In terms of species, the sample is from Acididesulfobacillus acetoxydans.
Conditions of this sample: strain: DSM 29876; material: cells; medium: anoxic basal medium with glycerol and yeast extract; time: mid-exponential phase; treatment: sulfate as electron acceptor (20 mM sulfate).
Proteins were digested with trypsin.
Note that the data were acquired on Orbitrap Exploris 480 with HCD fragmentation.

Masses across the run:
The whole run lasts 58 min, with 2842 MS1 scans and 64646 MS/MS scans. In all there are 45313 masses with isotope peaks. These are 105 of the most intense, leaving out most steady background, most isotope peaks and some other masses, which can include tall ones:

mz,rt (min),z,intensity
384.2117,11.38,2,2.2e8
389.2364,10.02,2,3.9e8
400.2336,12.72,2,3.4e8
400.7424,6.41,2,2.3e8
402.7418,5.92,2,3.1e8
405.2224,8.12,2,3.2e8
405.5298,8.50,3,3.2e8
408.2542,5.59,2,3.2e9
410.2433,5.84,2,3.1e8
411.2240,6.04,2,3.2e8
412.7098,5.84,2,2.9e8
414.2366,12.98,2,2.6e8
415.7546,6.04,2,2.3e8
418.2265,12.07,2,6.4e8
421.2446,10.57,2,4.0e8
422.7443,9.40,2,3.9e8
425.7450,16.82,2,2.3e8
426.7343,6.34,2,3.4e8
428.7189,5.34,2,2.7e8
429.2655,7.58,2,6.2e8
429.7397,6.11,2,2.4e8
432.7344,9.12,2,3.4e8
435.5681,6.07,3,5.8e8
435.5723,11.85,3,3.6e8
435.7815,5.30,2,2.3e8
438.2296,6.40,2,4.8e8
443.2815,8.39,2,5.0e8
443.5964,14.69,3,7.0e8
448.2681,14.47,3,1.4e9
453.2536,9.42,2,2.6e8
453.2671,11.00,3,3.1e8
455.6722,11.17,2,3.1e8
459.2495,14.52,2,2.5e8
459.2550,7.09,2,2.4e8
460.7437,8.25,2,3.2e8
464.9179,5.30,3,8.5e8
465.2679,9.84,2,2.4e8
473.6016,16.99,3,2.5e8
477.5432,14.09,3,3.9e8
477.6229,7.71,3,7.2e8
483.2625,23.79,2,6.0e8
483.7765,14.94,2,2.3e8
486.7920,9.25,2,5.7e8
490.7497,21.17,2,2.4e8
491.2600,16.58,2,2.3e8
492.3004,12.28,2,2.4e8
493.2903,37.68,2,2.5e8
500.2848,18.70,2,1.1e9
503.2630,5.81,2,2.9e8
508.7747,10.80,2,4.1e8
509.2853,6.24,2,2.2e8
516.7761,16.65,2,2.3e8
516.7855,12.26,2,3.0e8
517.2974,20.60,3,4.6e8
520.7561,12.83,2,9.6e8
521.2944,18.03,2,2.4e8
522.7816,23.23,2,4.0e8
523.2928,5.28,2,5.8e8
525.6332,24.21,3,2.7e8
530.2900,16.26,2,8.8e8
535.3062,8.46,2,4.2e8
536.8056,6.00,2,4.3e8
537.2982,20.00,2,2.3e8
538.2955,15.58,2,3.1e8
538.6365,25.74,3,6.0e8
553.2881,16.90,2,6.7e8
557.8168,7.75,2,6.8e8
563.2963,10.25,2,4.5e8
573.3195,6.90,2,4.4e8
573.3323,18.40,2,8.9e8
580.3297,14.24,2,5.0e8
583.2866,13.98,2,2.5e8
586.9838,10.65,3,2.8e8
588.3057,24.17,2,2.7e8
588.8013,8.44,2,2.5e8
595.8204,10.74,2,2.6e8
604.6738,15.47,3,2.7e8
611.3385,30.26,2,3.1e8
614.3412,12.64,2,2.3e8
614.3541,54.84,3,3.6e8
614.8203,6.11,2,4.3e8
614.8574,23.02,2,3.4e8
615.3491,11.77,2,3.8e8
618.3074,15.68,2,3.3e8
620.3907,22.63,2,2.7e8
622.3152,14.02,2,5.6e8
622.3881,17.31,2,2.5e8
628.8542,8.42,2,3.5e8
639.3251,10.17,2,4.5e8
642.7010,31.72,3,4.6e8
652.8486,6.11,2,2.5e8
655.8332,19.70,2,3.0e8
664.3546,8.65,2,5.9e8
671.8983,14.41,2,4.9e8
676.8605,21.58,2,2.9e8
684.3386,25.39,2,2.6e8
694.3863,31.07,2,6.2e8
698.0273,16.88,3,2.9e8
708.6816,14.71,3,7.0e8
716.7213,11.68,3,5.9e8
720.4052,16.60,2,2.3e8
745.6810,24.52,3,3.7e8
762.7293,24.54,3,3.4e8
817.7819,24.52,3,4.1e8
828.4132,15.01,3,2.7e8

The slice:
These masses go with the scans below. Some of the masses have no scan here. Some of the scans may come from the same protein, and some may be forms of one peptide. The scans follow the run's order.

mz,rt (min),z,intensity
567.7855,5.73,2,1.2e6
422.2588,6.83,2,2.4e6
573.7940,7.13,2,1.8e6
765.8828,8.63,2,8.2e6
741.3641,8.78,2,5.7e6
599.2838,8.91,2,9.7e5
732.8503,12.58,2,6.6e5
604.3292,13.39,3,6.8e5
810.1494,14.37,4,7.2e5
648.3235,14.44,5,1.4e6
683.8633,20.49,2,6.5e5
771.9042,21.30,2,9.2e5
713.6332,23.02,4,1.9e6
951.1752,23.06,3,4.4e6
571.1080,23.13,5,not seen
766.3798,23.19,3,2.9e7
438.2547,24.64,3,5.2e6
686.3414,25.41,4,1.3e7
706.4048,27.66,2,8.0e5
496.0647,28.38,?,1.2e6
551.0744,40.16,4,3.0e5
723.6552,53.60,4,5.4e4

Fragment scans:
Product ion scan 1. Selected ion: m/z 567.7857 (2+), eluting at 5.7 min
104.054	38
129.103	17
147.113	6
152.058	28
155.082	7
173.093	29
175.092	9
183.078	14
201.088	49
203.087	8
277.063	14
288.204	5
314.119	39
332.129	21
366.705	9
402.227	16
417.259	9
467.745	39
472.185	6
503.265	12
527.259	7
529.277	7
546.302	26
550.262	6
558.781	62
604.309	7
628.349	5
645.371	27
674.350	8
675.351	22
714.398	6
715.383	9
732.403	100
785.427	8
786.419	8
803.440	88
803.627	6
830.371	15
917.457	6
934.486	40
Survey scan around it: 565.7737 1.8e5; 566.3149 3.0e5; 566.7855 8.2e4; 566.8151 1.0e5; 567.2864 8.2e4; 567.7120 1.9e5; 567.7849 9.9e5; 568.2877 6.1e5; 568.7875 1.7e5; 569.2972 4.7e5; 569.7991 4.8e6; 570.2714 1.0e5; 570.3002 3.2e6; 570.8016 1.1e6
Proposed sequence: EAMASVERNK
P(correct): 99%
Close rivals: n/a
Explained peaks: 147.113: y1, 417.259: y3, 546.302: y4, 645.371: y5, 732.403: y6, 366.705: y6^2+, 803.440: y7, 402.227: y7^2+, 934.486: y8, 467.745: y8^2+, 503.265: y9^2+, 201.088: b2, 332.129: b3, 129.103: y1-H2O, 529.277: y4-NH3, 628.349: y5-NH3, 714.398: y6-H2O, 715.383: y6-NH3, 785.427: y7-H2O, 786.419: y7-NH3, 917.457: y8-NH3, 183.078: b2-H2O, 314.119: b3-H2O, 472.185: b5-H2O, 173.093: a2, 558.781: p-H2O^2+, 175.092: internal AM-CO, 203.087: internal AM, 104.054: M immonium

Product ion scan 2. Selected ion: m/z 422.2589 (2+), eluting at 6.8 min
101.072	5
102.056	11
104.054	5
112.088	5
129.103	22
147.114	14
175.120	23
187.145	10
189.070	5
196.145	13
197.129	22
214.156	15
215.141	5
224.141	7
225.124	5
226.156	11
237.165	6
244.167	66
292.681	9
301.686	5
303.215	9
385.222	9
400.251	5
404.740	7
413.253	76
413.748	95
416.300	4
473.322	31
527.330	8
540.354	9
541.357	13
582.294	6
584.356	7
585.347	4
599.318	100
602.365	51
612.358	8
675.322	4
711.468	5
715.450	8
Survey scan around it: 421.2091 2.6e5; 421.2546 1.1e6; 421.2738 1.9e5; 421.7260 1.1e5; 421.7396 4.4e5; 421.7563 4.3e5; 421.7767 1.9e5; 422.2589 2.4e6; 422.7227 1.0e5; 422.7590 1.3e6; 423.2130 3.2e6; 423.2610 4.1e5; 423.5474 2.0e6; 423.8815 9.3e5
Proposed sequence: QLEGLKR
P(correct): 99%
Close rivals: n/a
Explained peaks: 175.120: y1, 303.215: y2, 416.300: y3, 473.322: y4, 237.165: y4^2+, 602.365: y5, 301.686: y5^2+, 715.450: y6, 584.356: y5-H2O, 292.681: y5-H2O^2+, 224.141: b2-H2O, 225.124: b2-NH3, 101.072: a1, 214.156: a2, 413.253: p-H2O^2+, 413.748: p-NH3^2+, 102.056: E immonium, 112.088: R-NH3 immonium

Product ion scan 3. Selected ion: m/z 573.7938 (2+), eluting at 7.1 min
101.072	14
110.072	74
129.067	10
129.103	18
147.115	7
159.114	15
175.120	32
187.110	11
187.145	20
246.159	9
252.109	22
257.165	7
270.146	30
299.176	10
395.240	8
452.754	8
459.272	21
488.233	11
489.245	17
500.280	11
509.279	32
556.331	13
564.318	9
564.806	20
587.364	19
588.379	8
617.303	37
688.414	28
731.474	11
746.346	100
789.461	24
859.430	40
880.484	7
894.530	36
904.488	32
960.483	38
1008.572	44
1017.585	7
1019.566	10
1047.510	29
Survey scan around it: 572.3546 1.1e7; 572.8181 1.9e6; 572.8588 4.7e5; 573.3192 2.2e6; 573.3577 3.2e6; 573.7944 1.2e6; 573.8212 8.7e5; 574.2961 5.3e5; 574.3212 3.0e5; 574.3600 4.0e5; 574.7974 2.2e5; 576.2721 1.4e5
Proposed sequence: VSTIEQNEAR
P(correct): 99%
Close rivals: n/a
Explained peaks: 175.120: y1, 246.159: y2, 489.245: y4, 617.303: y5, 746.346: y6, 859.430: y7, 960.483: y8, 1047.510: y9, 187.110: b2, 270.146: b3-H2O, 159.114: a2, 101.072: Q immonium
Apparently also in the isolation window: GALDTTGVQKR (2+), giving 129.067: b2, 587.364: y5, 688.414: y6, 789.461: y7, 904.488: y8

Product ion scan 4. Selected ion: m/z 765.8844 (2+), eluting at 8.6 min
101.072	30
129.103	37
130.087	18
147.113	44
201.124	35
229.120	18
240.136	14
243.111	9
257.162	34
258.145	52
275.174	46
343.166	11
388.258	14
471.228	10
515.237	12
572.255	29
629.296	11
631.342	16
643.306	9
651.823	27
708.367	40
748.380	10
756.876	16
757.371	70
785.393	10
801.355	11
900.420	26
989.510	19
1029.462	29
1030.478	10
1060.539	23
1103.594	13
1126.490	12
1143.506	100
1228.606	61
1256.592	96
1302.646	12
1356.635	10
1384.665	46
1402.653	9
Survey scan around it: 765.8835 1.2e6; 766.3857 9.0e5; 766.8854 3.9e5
Proposed sequence: DLNQASRDENIQK
P(correct): 99%
Close rivals: n/a
Explained peaks: 147.113: y1, 275.174: y2, 388.258: y3, 631.342: y5, 989.510: y8, 1060.539: y9, 1302.646: y11, 651.823: y11^2+, 708.367: y12^2+, 229.120: b2, 343.166: b3, 471.228: b4, 629.296: b6, 785.393: b7, 900.420: b8, 1029.462: b9, 515.237: b9^2+, 1143.506: b10, 572.255: b10^2+, 1256.592: b11, 1384.665: b12, 129.103: y1-H2O, 130.087: y1-NH3, 257.162: y2-H2O, 258.145: y2-NH3, 643.306: y11-NH3^2+, 1126.490: b10-NH3, 201.124: a2, 756.876: p-H2O^2+, 757.371: p-NH3^2+, 243.111: internal NQ, 101.072: Q immonium

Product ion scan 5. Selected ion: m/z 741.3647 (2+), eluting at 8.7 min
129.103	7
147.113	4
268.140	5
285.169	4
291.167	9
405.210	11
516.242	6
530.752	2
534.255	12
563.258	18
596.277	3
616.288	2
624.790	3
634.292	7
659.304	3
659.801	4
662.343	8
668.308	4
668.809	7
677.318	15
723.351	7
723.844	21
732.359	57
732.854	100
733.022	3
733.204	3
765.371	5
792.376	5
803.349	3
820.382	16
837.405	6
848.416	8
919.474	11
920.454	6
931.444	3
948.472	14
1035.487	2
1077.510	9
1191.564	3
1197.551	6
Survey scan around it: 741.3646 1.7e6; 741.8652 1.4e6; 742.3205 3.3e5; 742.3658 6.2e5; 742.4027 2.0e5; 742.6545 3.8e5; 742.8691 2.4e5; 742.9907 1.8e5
Proposed sequence: QRYDAWKENGSK
P(correct): 99%
Close rivals: n/a
Explained peaks: 147.113: y1, 291.167: y3, 405.210: y4, 534.255: y5, 662.343: y6, 848.416: y7, 919.474: y8, 1197.551: y10, 677.318: y11^2+, 285.169: b2, 563.258: b4, 634.292: b5, 820.382: b6, 948.472: b7, 1077.510: b8, 1191.564: b9, 596.277: b9^2+, 624.790: b10^2+, 668.308: b11^2+, 129.103: y1-H2O, 516.242: y5-H2O, 668.809: y11-NH3^2+, 268.140: b2-NH3, 616.288: b5-H2O, 803.349: b6-NH3, 931.444: b7-NH3, 530.752: b8-NH3^2+, 659.304: b11-H2O^2+, 659.801: b11-NH3^2+, 792.376: a6, 732.359: p-H2O^2+, 732.854: p-NH3^2+

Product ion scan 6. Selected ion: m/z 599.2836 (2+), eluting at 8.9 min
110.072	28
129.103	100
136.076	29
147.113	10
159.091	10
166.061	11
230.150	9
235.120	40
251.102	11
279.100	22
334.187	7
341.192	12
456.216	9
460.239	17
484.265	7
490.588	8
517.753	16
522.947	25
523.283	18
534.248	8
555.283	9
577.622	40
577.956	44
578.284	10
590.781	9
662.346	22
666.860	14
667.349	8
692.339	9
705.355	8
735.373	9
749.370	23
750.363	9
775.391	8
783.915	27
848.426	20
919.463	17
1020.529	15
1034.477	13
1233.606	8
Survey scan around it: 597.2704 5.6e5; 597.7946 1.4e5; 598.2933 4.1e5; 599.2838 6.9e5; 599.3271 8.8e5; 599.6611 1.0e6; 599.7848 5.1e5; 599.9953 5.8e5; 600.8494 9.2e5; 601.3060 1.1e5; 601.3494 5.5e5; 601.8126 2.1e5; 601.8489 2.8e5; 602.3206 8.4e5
Against scan 5, the neutral mass is about 284.16 Da lighter. Recurring here: scan 5's y1, y5, y6, y7 and y8. Moved by the same mass: scan 5's b4 to 279.100 (b2 here).
Proposed sequence: YDAWKENGSK
P(correct): 99%
Close rivals: n/a
Explained peaks: 147.113: y1, 534.248: y5, 662.346: y6, 848.426: y7, 919.463: y8, 460.239: y8^2+, 1034.477: y9, 517.753: y9^2+, 279.100: b2, 129.103: y1-H2O, 251.102: a2, 136.076: Y immonium, 159.091: W immonium

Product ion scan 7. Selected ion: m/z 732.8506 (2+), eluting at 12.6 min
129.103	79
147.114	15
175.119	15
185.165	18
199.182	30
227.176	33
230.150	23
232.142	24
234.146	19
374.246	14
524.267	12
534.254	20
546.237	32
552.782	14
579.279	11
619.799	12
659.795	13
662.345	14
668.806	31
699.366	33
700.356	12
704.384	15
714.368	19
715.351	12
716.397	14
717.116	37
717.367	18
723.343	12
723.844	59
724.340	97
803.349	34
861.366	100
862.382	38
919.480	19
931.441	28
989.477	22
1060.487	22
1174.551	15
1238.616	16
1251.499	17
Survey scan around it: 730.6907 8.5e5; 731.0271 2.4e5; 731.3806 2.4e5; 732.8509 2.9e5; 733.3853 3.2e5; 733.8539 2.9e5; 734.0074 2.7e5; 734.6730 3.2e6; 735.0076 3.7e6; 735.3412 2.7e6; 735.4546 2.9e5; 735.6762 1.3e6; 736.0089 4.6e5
Compared with scan 5, the neutral mass is about 17.03 Da lighter. Recurring here: scan 5's y1, y5, y6 and y8. Moved by the same mass: that scan's b4 to 546.237, b6 to 803.349, b7 to 931.441, b8 to 1060.487, b9 to 1174.551.
Proposed sequence: (pyro)-QRYDAWKENGSK
P(correct): 99%
Close rivals: n/a
Explained peaks: 147.114: y1, 234.146: y2, 534.254: y5, 662.345: y6, 919.480: y8, 546.237: b4, 803.349: b6, 931.441: b7, 1060.487: b8, 1174.551: b9, 659.795: b11^2+, 129.103: y1-H2O, 723.844: p-H2O^2+, 724.340: p-NH3^2+

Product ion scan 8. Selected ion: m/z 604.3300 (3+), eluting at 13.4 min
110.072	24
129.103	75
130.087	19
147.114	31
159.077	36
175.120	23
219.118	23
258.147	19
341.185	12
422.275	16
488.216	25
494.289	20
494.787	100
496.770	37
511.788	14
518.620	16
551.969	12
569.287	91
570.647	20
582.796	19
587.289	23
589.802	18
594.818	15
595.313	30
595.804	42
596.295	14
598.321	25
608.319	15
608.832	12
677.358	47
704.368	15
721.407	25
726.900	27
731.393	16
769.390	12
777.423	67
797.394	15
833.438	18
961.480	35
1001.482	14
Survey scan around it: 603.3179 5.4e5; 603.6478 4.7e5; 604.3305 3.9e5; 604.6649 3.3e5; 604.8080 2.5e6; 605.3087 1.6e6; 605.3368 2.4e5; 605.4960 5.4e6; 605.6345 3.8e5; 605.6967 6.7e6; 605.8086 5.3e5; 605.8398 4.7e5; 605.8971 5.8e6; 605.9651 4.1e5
Proposed sequence: TGVTVHDEEARDILKK
P(correct): 90%
Close rivals: n/a
Explained peaks: 147.114: y1, 422.275: y7^2+, 608.832: y10^2+, 677.358: y11^2+, 726.900: y12^2+, 777.423: y13^2+, 518.620: y13^3+, 570.647: y15^3+, 159.077: b2, 258.147: b3, 595.313: b6, 129.103: y1-H2O, 130.087: y1-NH3, 341.185: b4-H2O, 598.321: p-H2O^3+, 110.072: H immonium

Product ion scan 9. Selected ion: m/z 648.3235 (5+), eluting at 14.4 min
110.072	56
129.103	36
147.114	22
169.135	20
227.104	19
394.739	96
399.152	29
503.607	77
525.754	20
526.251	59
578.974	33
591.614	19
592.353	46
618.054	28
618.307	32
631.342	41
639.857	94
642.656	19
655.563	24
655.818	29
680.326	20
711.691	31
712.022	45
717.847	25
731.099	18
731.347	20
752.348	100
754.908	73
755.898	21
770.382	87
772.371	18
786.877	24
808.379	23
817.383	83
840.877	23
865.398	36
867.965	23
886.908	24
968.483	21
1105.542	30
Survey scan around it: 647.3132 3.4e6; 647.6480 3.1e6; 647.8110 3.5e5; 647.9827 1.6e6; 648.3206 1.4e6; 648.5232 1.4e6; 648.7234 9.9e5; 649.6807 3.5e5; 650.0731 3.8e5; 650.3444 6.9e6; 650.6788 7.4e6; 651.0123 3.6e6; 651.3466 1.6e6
Proposed sequence: AAAGERVDPTHPEGDPEPGGRSEHPVAFGVAK
P(correct): 90%
Close rivals: n/a
Explained peaks: 147.114: y1, 592.353: y6, 394.739: y8^2+, 754.908: y15^2+, 503.607: y15^3+, 867.965: y17^2+, 578.974: y17^3+, 711.691: y21^3+, 770.382: b8, 968.483: b10, 1105.542: b11, 752.348: b15^2+, 865.398: b17^2+, 817.383: b24^3+, 129.103: y1-H2O, 227.104: internal PE, 399.152: internal PEGD, 110.072: H immonium, 712.022: y21^3+ iso1

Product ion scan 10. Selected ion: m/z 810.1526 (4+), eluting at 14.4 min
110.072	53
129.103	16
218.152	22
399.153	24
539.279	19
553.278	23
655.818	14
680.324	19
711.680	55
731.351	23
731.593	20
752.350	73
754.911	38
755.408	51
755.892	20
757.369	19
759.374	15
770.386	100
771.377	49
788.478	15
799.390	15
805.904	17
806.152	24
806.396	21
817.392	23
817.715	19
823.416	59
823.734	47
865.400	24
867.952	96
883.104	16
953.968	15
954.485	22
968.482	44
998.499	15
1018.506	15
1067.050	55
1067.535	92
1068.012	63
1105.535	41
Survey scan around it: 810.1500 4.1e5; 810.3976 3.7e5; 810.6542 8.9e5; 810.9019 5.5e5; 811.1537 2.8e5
Same neutral mass as scan 9, at another charge and at about the same time. The peaks in common include scan 9's b10, b11, b15^2+, b17^2+, b24^3+, y15^2+, y17^2+ and y21^3+.
Proposed sequence: AAAGERVDPTHPEGDPEPGGRSEHPVAFGVAK
P(correct): 90%
Close rivals: n/a
Explained peaks: 218.152: y2, 788.478: y8, 754.911: y15^2+, 867.952: y17^2+, 953.968: y19^2+, 1018.506: y20^2+, 1067.050: y21^2+, 711.680: y21^3+, 757.369: y22^3+, 823.416: y24^3+, 770.386: b8, 968.482: b10, 1105.535: b11, 553.278: b11^2+, 752.350: b15^2+, 865.400: b17^2+, 817.392: b24^3+, 129.103: y1-H2O, 805.904: p-NH3^4+, 399.153: internal PEGD, 110.072: H immonium, 755.408: y15^2+ iso1, 806.152: p-NH3^4+ iso1, 806.396: p-NH3^4+ iso2

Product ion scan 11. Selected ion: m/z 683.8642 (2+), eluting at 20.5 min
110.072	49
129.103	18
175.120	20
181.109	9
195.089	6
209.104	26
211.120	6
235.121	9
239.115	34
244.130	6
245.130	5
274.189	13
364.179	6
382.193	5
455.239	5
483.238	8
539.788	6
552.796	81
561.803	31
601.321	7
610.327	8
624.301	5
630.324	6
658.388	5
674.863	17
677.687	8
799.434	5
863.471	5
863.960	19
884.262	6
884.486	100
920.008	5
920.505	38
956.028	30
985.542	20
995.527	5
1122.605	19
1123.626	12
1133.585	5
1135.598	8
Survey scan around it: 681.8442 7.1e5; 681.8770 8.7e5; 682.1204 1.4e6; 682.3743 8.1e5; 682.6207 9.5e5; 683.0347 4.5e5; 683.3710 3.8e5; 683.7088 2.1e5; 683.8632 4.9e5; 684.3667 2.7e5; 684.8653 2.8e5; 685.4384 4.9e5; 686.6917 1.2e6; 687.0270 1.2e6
Proposed sequence: FPHTPELAAEVR
P(correct): 99%
Close rivals: n/a
Explained peaks: 175.120: y1, 274.189: y2, 658.388: y6, 884.486: y8, 985.542: y9, 1122.605: y10, 561.803: y10^2+, 610.327: y11^2+, 245.130: b2, 382.193: b3, 483.238: b4, 552.796: y10-H2O^2+, 601.321: y11-H2O^2+, 364.179: b3-H2O, 455.239: a4, 674.863: p-H2O^2+, 211.120: internal HT-CO, 235.121: internal PH, 239.115: internal HT, 110.072: H immonium

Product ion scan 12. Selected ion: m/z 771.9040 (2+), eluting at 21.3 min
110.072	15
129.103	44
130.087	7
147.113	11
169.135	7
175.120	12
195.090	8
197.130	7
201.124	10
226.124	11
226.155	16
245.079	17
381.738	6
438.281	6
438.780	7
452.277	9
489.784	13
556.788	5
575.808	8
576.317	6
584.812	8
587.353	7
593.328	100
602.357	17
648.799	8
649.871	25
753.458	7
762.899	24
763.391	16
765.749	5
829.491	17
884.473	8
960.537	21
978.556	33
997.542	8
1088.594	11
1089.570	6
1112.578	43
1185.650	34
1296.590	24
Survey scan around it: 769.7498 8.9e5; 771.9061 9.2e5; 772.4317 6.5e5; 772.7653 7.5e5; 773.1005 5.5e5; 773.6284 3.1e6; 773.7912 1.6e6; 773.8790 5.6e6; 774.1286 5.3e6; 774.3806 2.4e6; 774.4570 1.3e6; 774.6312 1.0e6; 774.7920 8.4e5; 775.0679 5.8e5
Proposed sequence: EDLPQMNKLEVAR
P(correct): 99%
Close rivals: n/a
Explained peaks: 175.120: y1, 587.353: y5, 829.491: y7, 960.537: y8, 1088.594: y9, 1185.650: y10, 593.328: y10^2+, 649.871: y11^2+, 245.079: b2, 584.812: y10-NH3^2+, 762.899: p-H2O^2+, 763.391: p-NH3^2+

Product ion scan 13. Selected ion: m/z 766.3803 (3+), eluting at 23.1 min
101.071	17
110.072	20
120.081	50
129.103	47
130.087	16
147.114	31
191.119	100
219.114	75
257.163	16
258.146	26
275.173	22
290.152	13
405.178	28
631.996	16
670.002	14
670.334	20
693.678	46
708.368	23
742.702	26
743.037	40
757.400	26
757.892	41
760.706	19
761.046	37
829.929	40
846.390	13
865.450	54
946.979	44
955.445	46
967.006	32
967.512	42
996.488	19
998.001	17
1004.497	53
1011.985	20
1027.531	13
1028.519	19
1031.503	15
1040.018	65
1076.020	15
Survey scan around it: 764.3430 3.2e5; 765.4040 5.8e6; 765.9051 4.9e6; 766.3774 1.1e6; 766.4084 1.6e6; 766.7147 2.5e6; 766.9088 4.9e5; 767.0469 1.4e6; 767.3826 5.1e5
Compared with scan 4, this peptide measures about 766.36 Da heavier. Shared peaks include that scan's y1, y2 and y12^2+. Shifted by that mass, divided by the ion's charge: that scan's b10^2+ to 955.445 (b17^2+ here).
Proposed sequence: AFADYAKDLNQASRDENIQK
P(correct): 90%
Close rivals: n/a
Explained peaks: 147.114: y1, 275.173: y2, 708.368: y12^2+, 829.929: y14^2+, 865.450: y15^2+, 946.979: y16^2+, 1004.497: y17^2+, 670.002: y17^3+, 1040.018: y18^2+, 693.678: y18^3+, 742.702: y19^3+, 219.114: b2, 290.152: b3, 405.178: b4, 955.445: b17^2+, 1011.985: b18^2+, 1076.020: b19^2+, 129.103: y1-H2O, 130.087: y1-NH3, 257.163: y2-H2O, 258.146: y2-NH3, 1031.503: y18-NH3^2+, 191.119: a2, 760.706: p-NH3^3+, 101.071: Q immonium, 120.081: F immonium, 670.334: y17^3+ iso1, 743.037: y19^3+ iso1, 761.046: p-NH3^3+ iso1

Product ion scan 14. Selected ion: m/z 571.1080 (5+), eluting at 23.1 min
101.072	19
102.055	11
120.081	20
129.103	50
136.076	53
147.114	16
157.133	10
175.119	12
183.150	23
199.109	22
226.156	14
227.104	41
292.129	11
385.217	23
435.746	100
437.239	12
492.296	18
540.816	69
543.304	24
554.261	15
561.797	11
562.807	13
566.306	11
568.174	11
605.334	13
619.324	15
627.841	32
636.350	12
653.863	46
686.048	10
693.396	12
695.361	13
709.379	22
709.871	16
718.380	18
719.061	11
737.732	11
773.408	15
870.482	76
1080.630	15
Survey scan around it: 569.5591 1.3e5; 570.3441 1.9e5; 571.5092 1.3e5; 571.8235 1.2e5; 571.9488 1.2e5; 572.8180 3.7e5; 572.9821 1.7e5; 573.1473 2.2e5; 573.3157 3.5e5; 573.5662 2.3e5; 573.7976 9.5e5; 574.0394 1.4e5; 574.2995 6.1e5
Proposed sequence: ANEKVKDIIENYQPEPLPQDVQKR
P(correct): 90%
Close rivals: n/a
Explained peaks: 175.119: y1, 870.482: y7, 435.746: y7^2+, 492.296: y8^2+, 1080.630: y9, 540.816: y9^2+, 605.334: y10^2+, 653.863: y11^2+, 627.841: b11^2+, 709.379: b12^2+, 773.408: b13^2+, 619.324: b11-NH3^2+, 199.109: internal PE-CO, 227.104: internal PE, 292.129: internal YQ, 437.239: internal PEPL, 101.072: Q immonium, 102.055: E immonium, 136.076: Y immonium

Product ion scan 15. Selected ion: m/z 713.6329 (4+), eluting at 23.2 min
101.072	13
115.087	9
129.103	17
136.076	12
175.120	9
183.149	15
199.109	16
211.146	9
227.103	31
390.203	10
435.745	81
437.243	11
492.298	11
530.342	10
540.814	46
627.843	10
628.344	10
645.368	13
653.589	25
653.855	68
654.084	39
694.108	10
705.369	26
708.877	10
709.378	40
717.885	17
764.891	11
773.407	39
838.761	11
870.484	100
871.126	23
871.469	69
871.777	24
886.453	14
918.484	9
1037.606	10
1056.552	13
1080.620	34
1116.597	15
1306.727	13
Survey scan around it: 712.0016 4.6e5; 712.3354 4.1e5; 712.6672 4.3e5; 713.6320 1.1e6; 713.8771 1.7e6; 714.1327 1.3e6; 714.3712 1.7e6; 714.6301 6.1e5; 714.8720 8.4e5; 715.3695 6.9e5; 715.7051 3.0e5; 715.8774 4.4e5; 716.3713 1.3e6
The same neutral mass as scan 14, in a different charge state and at about the same time. The peaks in common include scan 14's b12^2+, b13^2+, y1, y7, y7^2+, y9, y9^2+ and y11^2+.
Proposed sequence: ANEKVKDIIENYQPEPLPQDVQKR
P(correct): 90%
Close rivals: n/a
Explained peaks: 175.120: y1, 530.342: y4, 645.368: y5, 870.484: y7, 435.745: y7^2+, 1080.620: y9, 540.814: y9^2+, 1306.727: y11, 653.855: y11^2+, 717.885: y12^2+, 627.843: b11^2+, 709.378: b12^2+, 773.407: b13^2+, 886.453: b15^2+, 628.344: y5-NH3, 708.877: y12-H2O^2+, 764.891: b13-NH3^2+, 183.149: internal PL-CO, 199.109: internal PE-CO, 211.146: internal PL, 227.103: internal PE, 437.243: internal PEPL, 101.072: Q immonium, 136.076: Y immonium

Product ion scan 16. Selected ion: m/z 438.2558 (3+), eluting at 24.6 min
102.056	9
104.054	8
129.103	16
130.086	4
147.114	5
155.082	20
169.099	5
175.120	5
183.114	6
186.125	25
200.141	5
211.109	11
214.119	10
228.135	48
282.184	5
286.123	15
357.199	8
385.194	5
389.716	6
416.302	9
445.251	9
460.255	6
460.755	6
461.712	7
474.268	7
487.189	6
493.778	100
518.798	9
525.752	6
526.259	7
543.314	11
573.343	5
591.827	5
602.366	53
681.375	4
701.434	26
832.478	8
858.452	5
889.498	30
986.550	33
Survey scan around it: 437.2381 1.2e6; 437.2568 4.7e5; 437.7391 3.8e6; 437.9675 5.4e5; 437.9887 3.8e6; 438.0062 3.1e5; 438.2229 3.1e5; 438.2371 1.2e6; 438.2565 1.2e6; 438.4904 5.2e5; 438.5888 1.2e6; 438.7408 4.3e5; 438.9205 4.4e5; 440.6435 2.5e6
Proposed sequence: INVPGMVGELRK
P(correct): 99%
Close rivals: n/a
Explained peaks: 147.114: y1, 416.302: y3, 602.366: y5, 701.434: y6, 832.478: y7, 889.498: y8, 445.251: y8^2+, 986.550: y9, 493.778: y9^2+, 543.314: y10^2+, 228.135: b2, 129.103: y1-H2O, 130.086: y1-NH3, 591.827: y11-NH3^2+, 211.109: b2-NH3, 200.141: a2, 155.082: internal PG, 186.125: internal NV-CO, 214.119: internal NV, 286.123: internal PGM, 385.194: internal VPGM, 102.056: E immonium, 104.054: M immonium

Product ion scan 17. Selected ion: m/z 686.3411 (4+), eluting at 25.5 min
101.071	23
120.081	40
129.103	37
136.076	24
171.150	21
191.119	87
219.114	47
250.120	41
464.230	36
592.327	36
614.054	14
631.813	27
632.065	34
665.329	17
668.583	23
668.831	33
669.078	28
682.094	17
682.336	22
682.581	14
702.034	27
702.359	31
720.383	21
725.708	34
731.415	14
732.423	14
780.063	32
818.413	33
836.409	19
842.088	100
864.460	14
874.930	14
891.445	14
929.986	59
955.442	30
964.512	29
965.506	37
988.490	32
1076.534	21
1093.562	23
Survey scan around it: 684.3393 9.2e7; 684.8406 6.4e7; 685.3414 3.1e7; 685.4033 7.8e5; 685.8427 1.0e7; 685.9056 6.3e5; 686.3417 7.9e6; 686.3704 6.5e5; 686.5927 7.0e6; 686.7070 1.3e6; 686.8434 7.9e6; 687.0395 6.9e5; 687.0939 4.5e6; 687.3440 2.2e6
Compared with scan 13, the neutral mass is about 445.22 Da heavier. Shared peaks include that scan's b2 and b17^2+. Shifted by that mass, divided by the ion's charge: scan 13's y1 to 592.327 (y5 here), y2 to 720.383 (y6 here), y17^3+ to 818.413 (y21^3+ here), y18^3+ to 842.088 (y22^3+ here).
Proposed sequence: AFADYAKDLNQASRDENIQKAMSR
P(correct): 90%
Close rivals: n/a
Explained peaks: 464.230: y4, 592.327: y5, 720.383: y6, 988.490: y17^2+, 702.034: y18^3+, 725.708: y19^3+, 780.063: y20^3+, 818.413: y21^3+, 614.054: y21^4+, 842.088: y22^3+, 631.813: y22^4+, 668.583: y23^4+, 219.114: b2, 955.442: b17^2+, 191.119: a2, 682.094: p-NH3^4+, 101.071: Q immonium, 120.081: F immonium, 136.076: Y immonium, 632.065: y22^4+ iso1, 668.831: y23^4+ iso1, 669.078: y23^4+ iso2

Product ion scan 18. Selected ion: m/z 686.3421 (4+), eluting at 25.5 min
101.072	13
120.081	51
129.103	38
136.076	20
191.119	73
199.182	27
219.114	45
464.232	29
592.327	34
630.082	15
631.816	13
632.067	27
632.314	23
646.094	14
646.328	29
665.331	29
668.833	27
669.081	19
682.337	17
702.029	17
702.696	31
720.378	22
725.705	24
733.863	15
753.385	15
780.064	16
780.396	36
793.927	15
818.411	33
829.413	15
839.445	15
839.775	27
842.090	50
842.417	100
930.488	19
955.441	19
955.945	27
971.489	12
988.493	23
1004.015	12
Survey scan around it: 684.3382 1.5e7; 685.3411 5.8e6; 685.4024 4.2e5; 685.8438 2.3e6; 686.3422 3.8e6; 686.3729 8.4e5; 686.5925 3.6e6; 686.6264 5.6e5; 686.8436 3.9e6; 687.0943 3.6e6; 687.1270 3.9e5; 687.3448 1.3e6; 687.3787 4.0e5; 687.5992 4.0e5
The same precursor as scan 17 and at about the same time. Shared peaks include that scan's y6, y17^2+, y18^3+, y19^3+, y20^3+, y21^3+, y22^3+ and y22^4+.
Proposed sequence: AFADYAKDLNQASRDENIQKAMSR
P(correct): 90%
Close rivals: n/a
Explained peaks: 464.232: y4, 592.327: y5, 720.378: y6, 753.385: y13^2+, 988.493: y17^2+, 702.029: y18^3+, 725.705: y19^3+, 780.064: y20^3+, 818.411: y21^3+, 842.090: y22^3+, 631.816: y22^4+, 219.114: b2, 955.441: b17^2+, 930.488: y8-NH3, 191.119: a2, 101.072: Q immonium, 120.081: F immonium, 136.076: Y immonium, 632.067: y22^4+ iso1, 632.314: y22^4+ iso2, 780.396: y20^3+ iso1, 842.417: y22^3+ iso1, 955.945: b17^2+ iso1

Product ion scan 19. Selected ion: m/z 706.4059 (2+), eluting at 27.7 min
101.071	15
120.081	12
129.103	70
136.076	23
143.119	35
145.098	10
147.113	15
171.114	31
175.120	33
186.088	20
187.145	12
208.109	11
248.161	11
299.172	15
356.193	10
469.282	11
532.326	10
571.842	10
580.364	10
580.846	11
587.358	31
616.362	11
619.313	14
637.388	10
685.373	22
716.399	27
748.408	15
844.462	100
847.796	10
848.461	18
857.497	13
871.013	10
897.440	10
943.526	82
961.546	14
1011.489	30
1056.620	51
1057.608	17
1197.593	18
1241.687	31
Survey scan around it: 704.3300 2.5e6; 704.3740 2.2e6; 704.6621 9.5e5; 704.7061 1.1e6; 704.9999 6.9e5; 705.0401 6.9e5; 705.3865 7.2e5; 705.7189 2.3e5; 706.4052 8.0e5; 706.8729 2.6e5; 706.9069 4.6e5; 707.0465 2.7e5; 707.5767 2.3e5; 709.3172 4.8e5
Proposed sequence: AVGQLVQEGLLER
P(correct): 99%
Close rivals: n/a
Explained peaks: 175.120: y1, 587.358: y5, 716.399: y6, 844.462: y7, 943.526: y8, 1056.620: y9, 1241.687: y11, 171.114: b2, 356.193: b4, 469.282: b5, 143.119: a2, 186.088: internal GQ, 299.172: internal GQL, 101.071: Q immonium

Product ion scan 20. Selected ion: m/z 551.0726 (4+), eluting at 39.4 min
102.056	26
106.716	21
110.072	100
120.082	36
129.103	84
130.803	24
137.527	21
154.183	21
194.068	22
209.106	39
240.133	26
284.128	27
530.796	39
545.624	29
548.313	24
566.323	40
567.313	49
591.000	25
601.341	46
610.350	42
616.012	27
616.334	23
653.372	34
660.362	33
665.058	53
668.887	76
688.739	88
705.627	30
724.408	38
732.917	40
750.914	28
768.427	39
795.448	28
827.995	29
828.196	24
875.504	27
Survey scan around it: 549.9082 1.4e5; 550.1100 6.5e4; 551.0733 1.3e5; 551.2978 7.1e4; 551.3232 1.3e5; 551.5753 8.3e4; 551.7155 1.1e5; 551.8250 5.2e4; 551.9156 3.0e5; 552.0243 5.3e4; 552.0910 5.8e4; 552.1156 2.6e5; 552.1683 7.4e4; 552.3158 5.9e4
Proposed sequence: no reliable match

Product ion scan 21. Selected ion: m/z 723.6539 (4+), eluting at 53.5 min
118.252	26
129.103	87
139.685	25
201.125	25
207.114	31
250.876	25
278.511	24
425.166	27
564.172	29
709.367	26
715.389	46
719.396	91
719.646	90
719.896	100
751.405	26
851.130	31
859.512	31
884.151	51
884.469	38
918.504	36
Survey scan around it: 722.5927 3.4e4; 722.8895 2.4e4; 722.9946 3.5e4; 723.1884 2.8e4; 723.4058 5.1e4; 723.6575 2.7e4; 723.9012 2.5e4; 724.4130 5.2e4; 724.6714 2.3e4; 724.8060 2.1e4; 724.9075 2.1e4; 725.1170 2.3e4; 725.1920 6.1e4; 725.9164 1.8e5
Proposed sequence: none found

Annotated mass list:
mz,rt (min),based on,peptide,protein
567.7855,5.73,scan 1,EAMASVERNK,Lactate utilization protein B (A0A8S0XVQ3)
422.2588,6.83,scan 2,QLEGLKR,"Resolvase, N-terminal catalytic domain protein (A0A8S0X6E1)"
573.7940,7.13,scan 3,VSTIEQNEAR,"Resolvase, N-terminal catalytic domain protein (A0A8S0X6E1)"
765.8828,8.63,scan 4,DLNQASRDENIQK,Lactate utilization protein B (A0A8S0XVQ3)
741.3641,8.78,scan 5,QRYDAWKENGSK,Trimethylamine methyltransferase MttB (A0A8S0Y2C3)
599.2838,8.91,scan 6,YDAWKENGSK,Trimethylamine methyltransferase MttB (A0A8S0Y2C3)
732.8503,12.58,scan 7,(pyro)-QRYDAWKENGSK,Trimethylamine methyltransferase MttB (A0A8S0Y2C3)
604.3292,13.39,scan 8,TGVTVHDEEARDILKK,Trimethylamine methyltransferase MttB (A0A8S0Y2C3)
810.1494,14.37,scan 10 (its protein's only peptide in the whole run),AAAGERVDPTHPEGDPEPGGRSEHPVAFGVAK,Glycosyl transferase group 1 (A0A8S0VVJ3) (rests on one peptide)
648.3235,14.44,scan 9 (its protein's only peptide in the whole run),AAAGERVDPTHPEGDPEPGGRSEHPVAFGVAK,Glycosyl transferase group 1 (A0A8S0VVJ3) (rests on one peptide)
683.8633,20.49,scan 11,FPHTPELAAEVR,Lactate utilization protein B (A0A8S0XVQ3)
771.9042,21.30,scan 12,EDLPQMNKLEVAR,coaBC
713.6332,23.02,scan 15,ANEKVKDIIENYQPEPLPQDVQKR,Trimethylamine methyltransferase MttB (A0A8S0Y2C3)
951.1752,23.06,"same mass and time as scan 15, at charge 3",ANEKVKDIIENYQPEPLPQDVQKR,Trimethylamine methyltransferase MttB (A0A8S0Y2C3)
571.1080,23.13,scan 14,ANEKVKDIIENYQPEPLPQDVQKR,Trimethylamine methyltransferase MttB (A0A8S0Y2C3)
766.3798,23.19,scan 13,AFADYAKDLNQASRDENIQK,Lactate utilization protein B (A0A8S0XVQ3)
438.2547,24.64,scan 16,INVPGMVGELRK,Lactate utilization protein B (A0A8S0XVQ3)
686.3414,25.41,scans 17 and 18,AFADYAKDLNQASRDENIQKAMSR,Lactate utilization protein B (A0A8S0XVQ3)
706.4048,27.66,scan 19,AVGQLVQEGLLER,GntR bacterial regulatory protein HTH signature (A0A8S0X771)
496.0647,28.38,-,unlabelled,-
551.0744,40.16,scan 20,unlabelled,-
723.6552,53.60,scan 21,unlabelled,-

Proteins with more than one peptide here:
- Scans 1, 4, 11, 13, 16, 17 and 18: 6 peptides of Lactate utilization protein B (DEACI_1100, A0A8S0XVQ3). These scans cover residues 8-31, 47-58, 74-83 and 384-395 of its 424 residues.
- Scans 2 and 3: 2 peptides of Resolvase, N-terminal catalytic domain protein (DEACI_0325, A0A8S0X6E1). These scans cover residues 8-24 of its 194 residues.
- Scans 5, 6, 7, 8, 14 and 15: 4 peptides of Trimethylamine methyltransferase MttB (DEACI_1268, A0A8S0Y2C3). These scans cover residues 37-52, 432-443 and 449-472 of its 485 residues.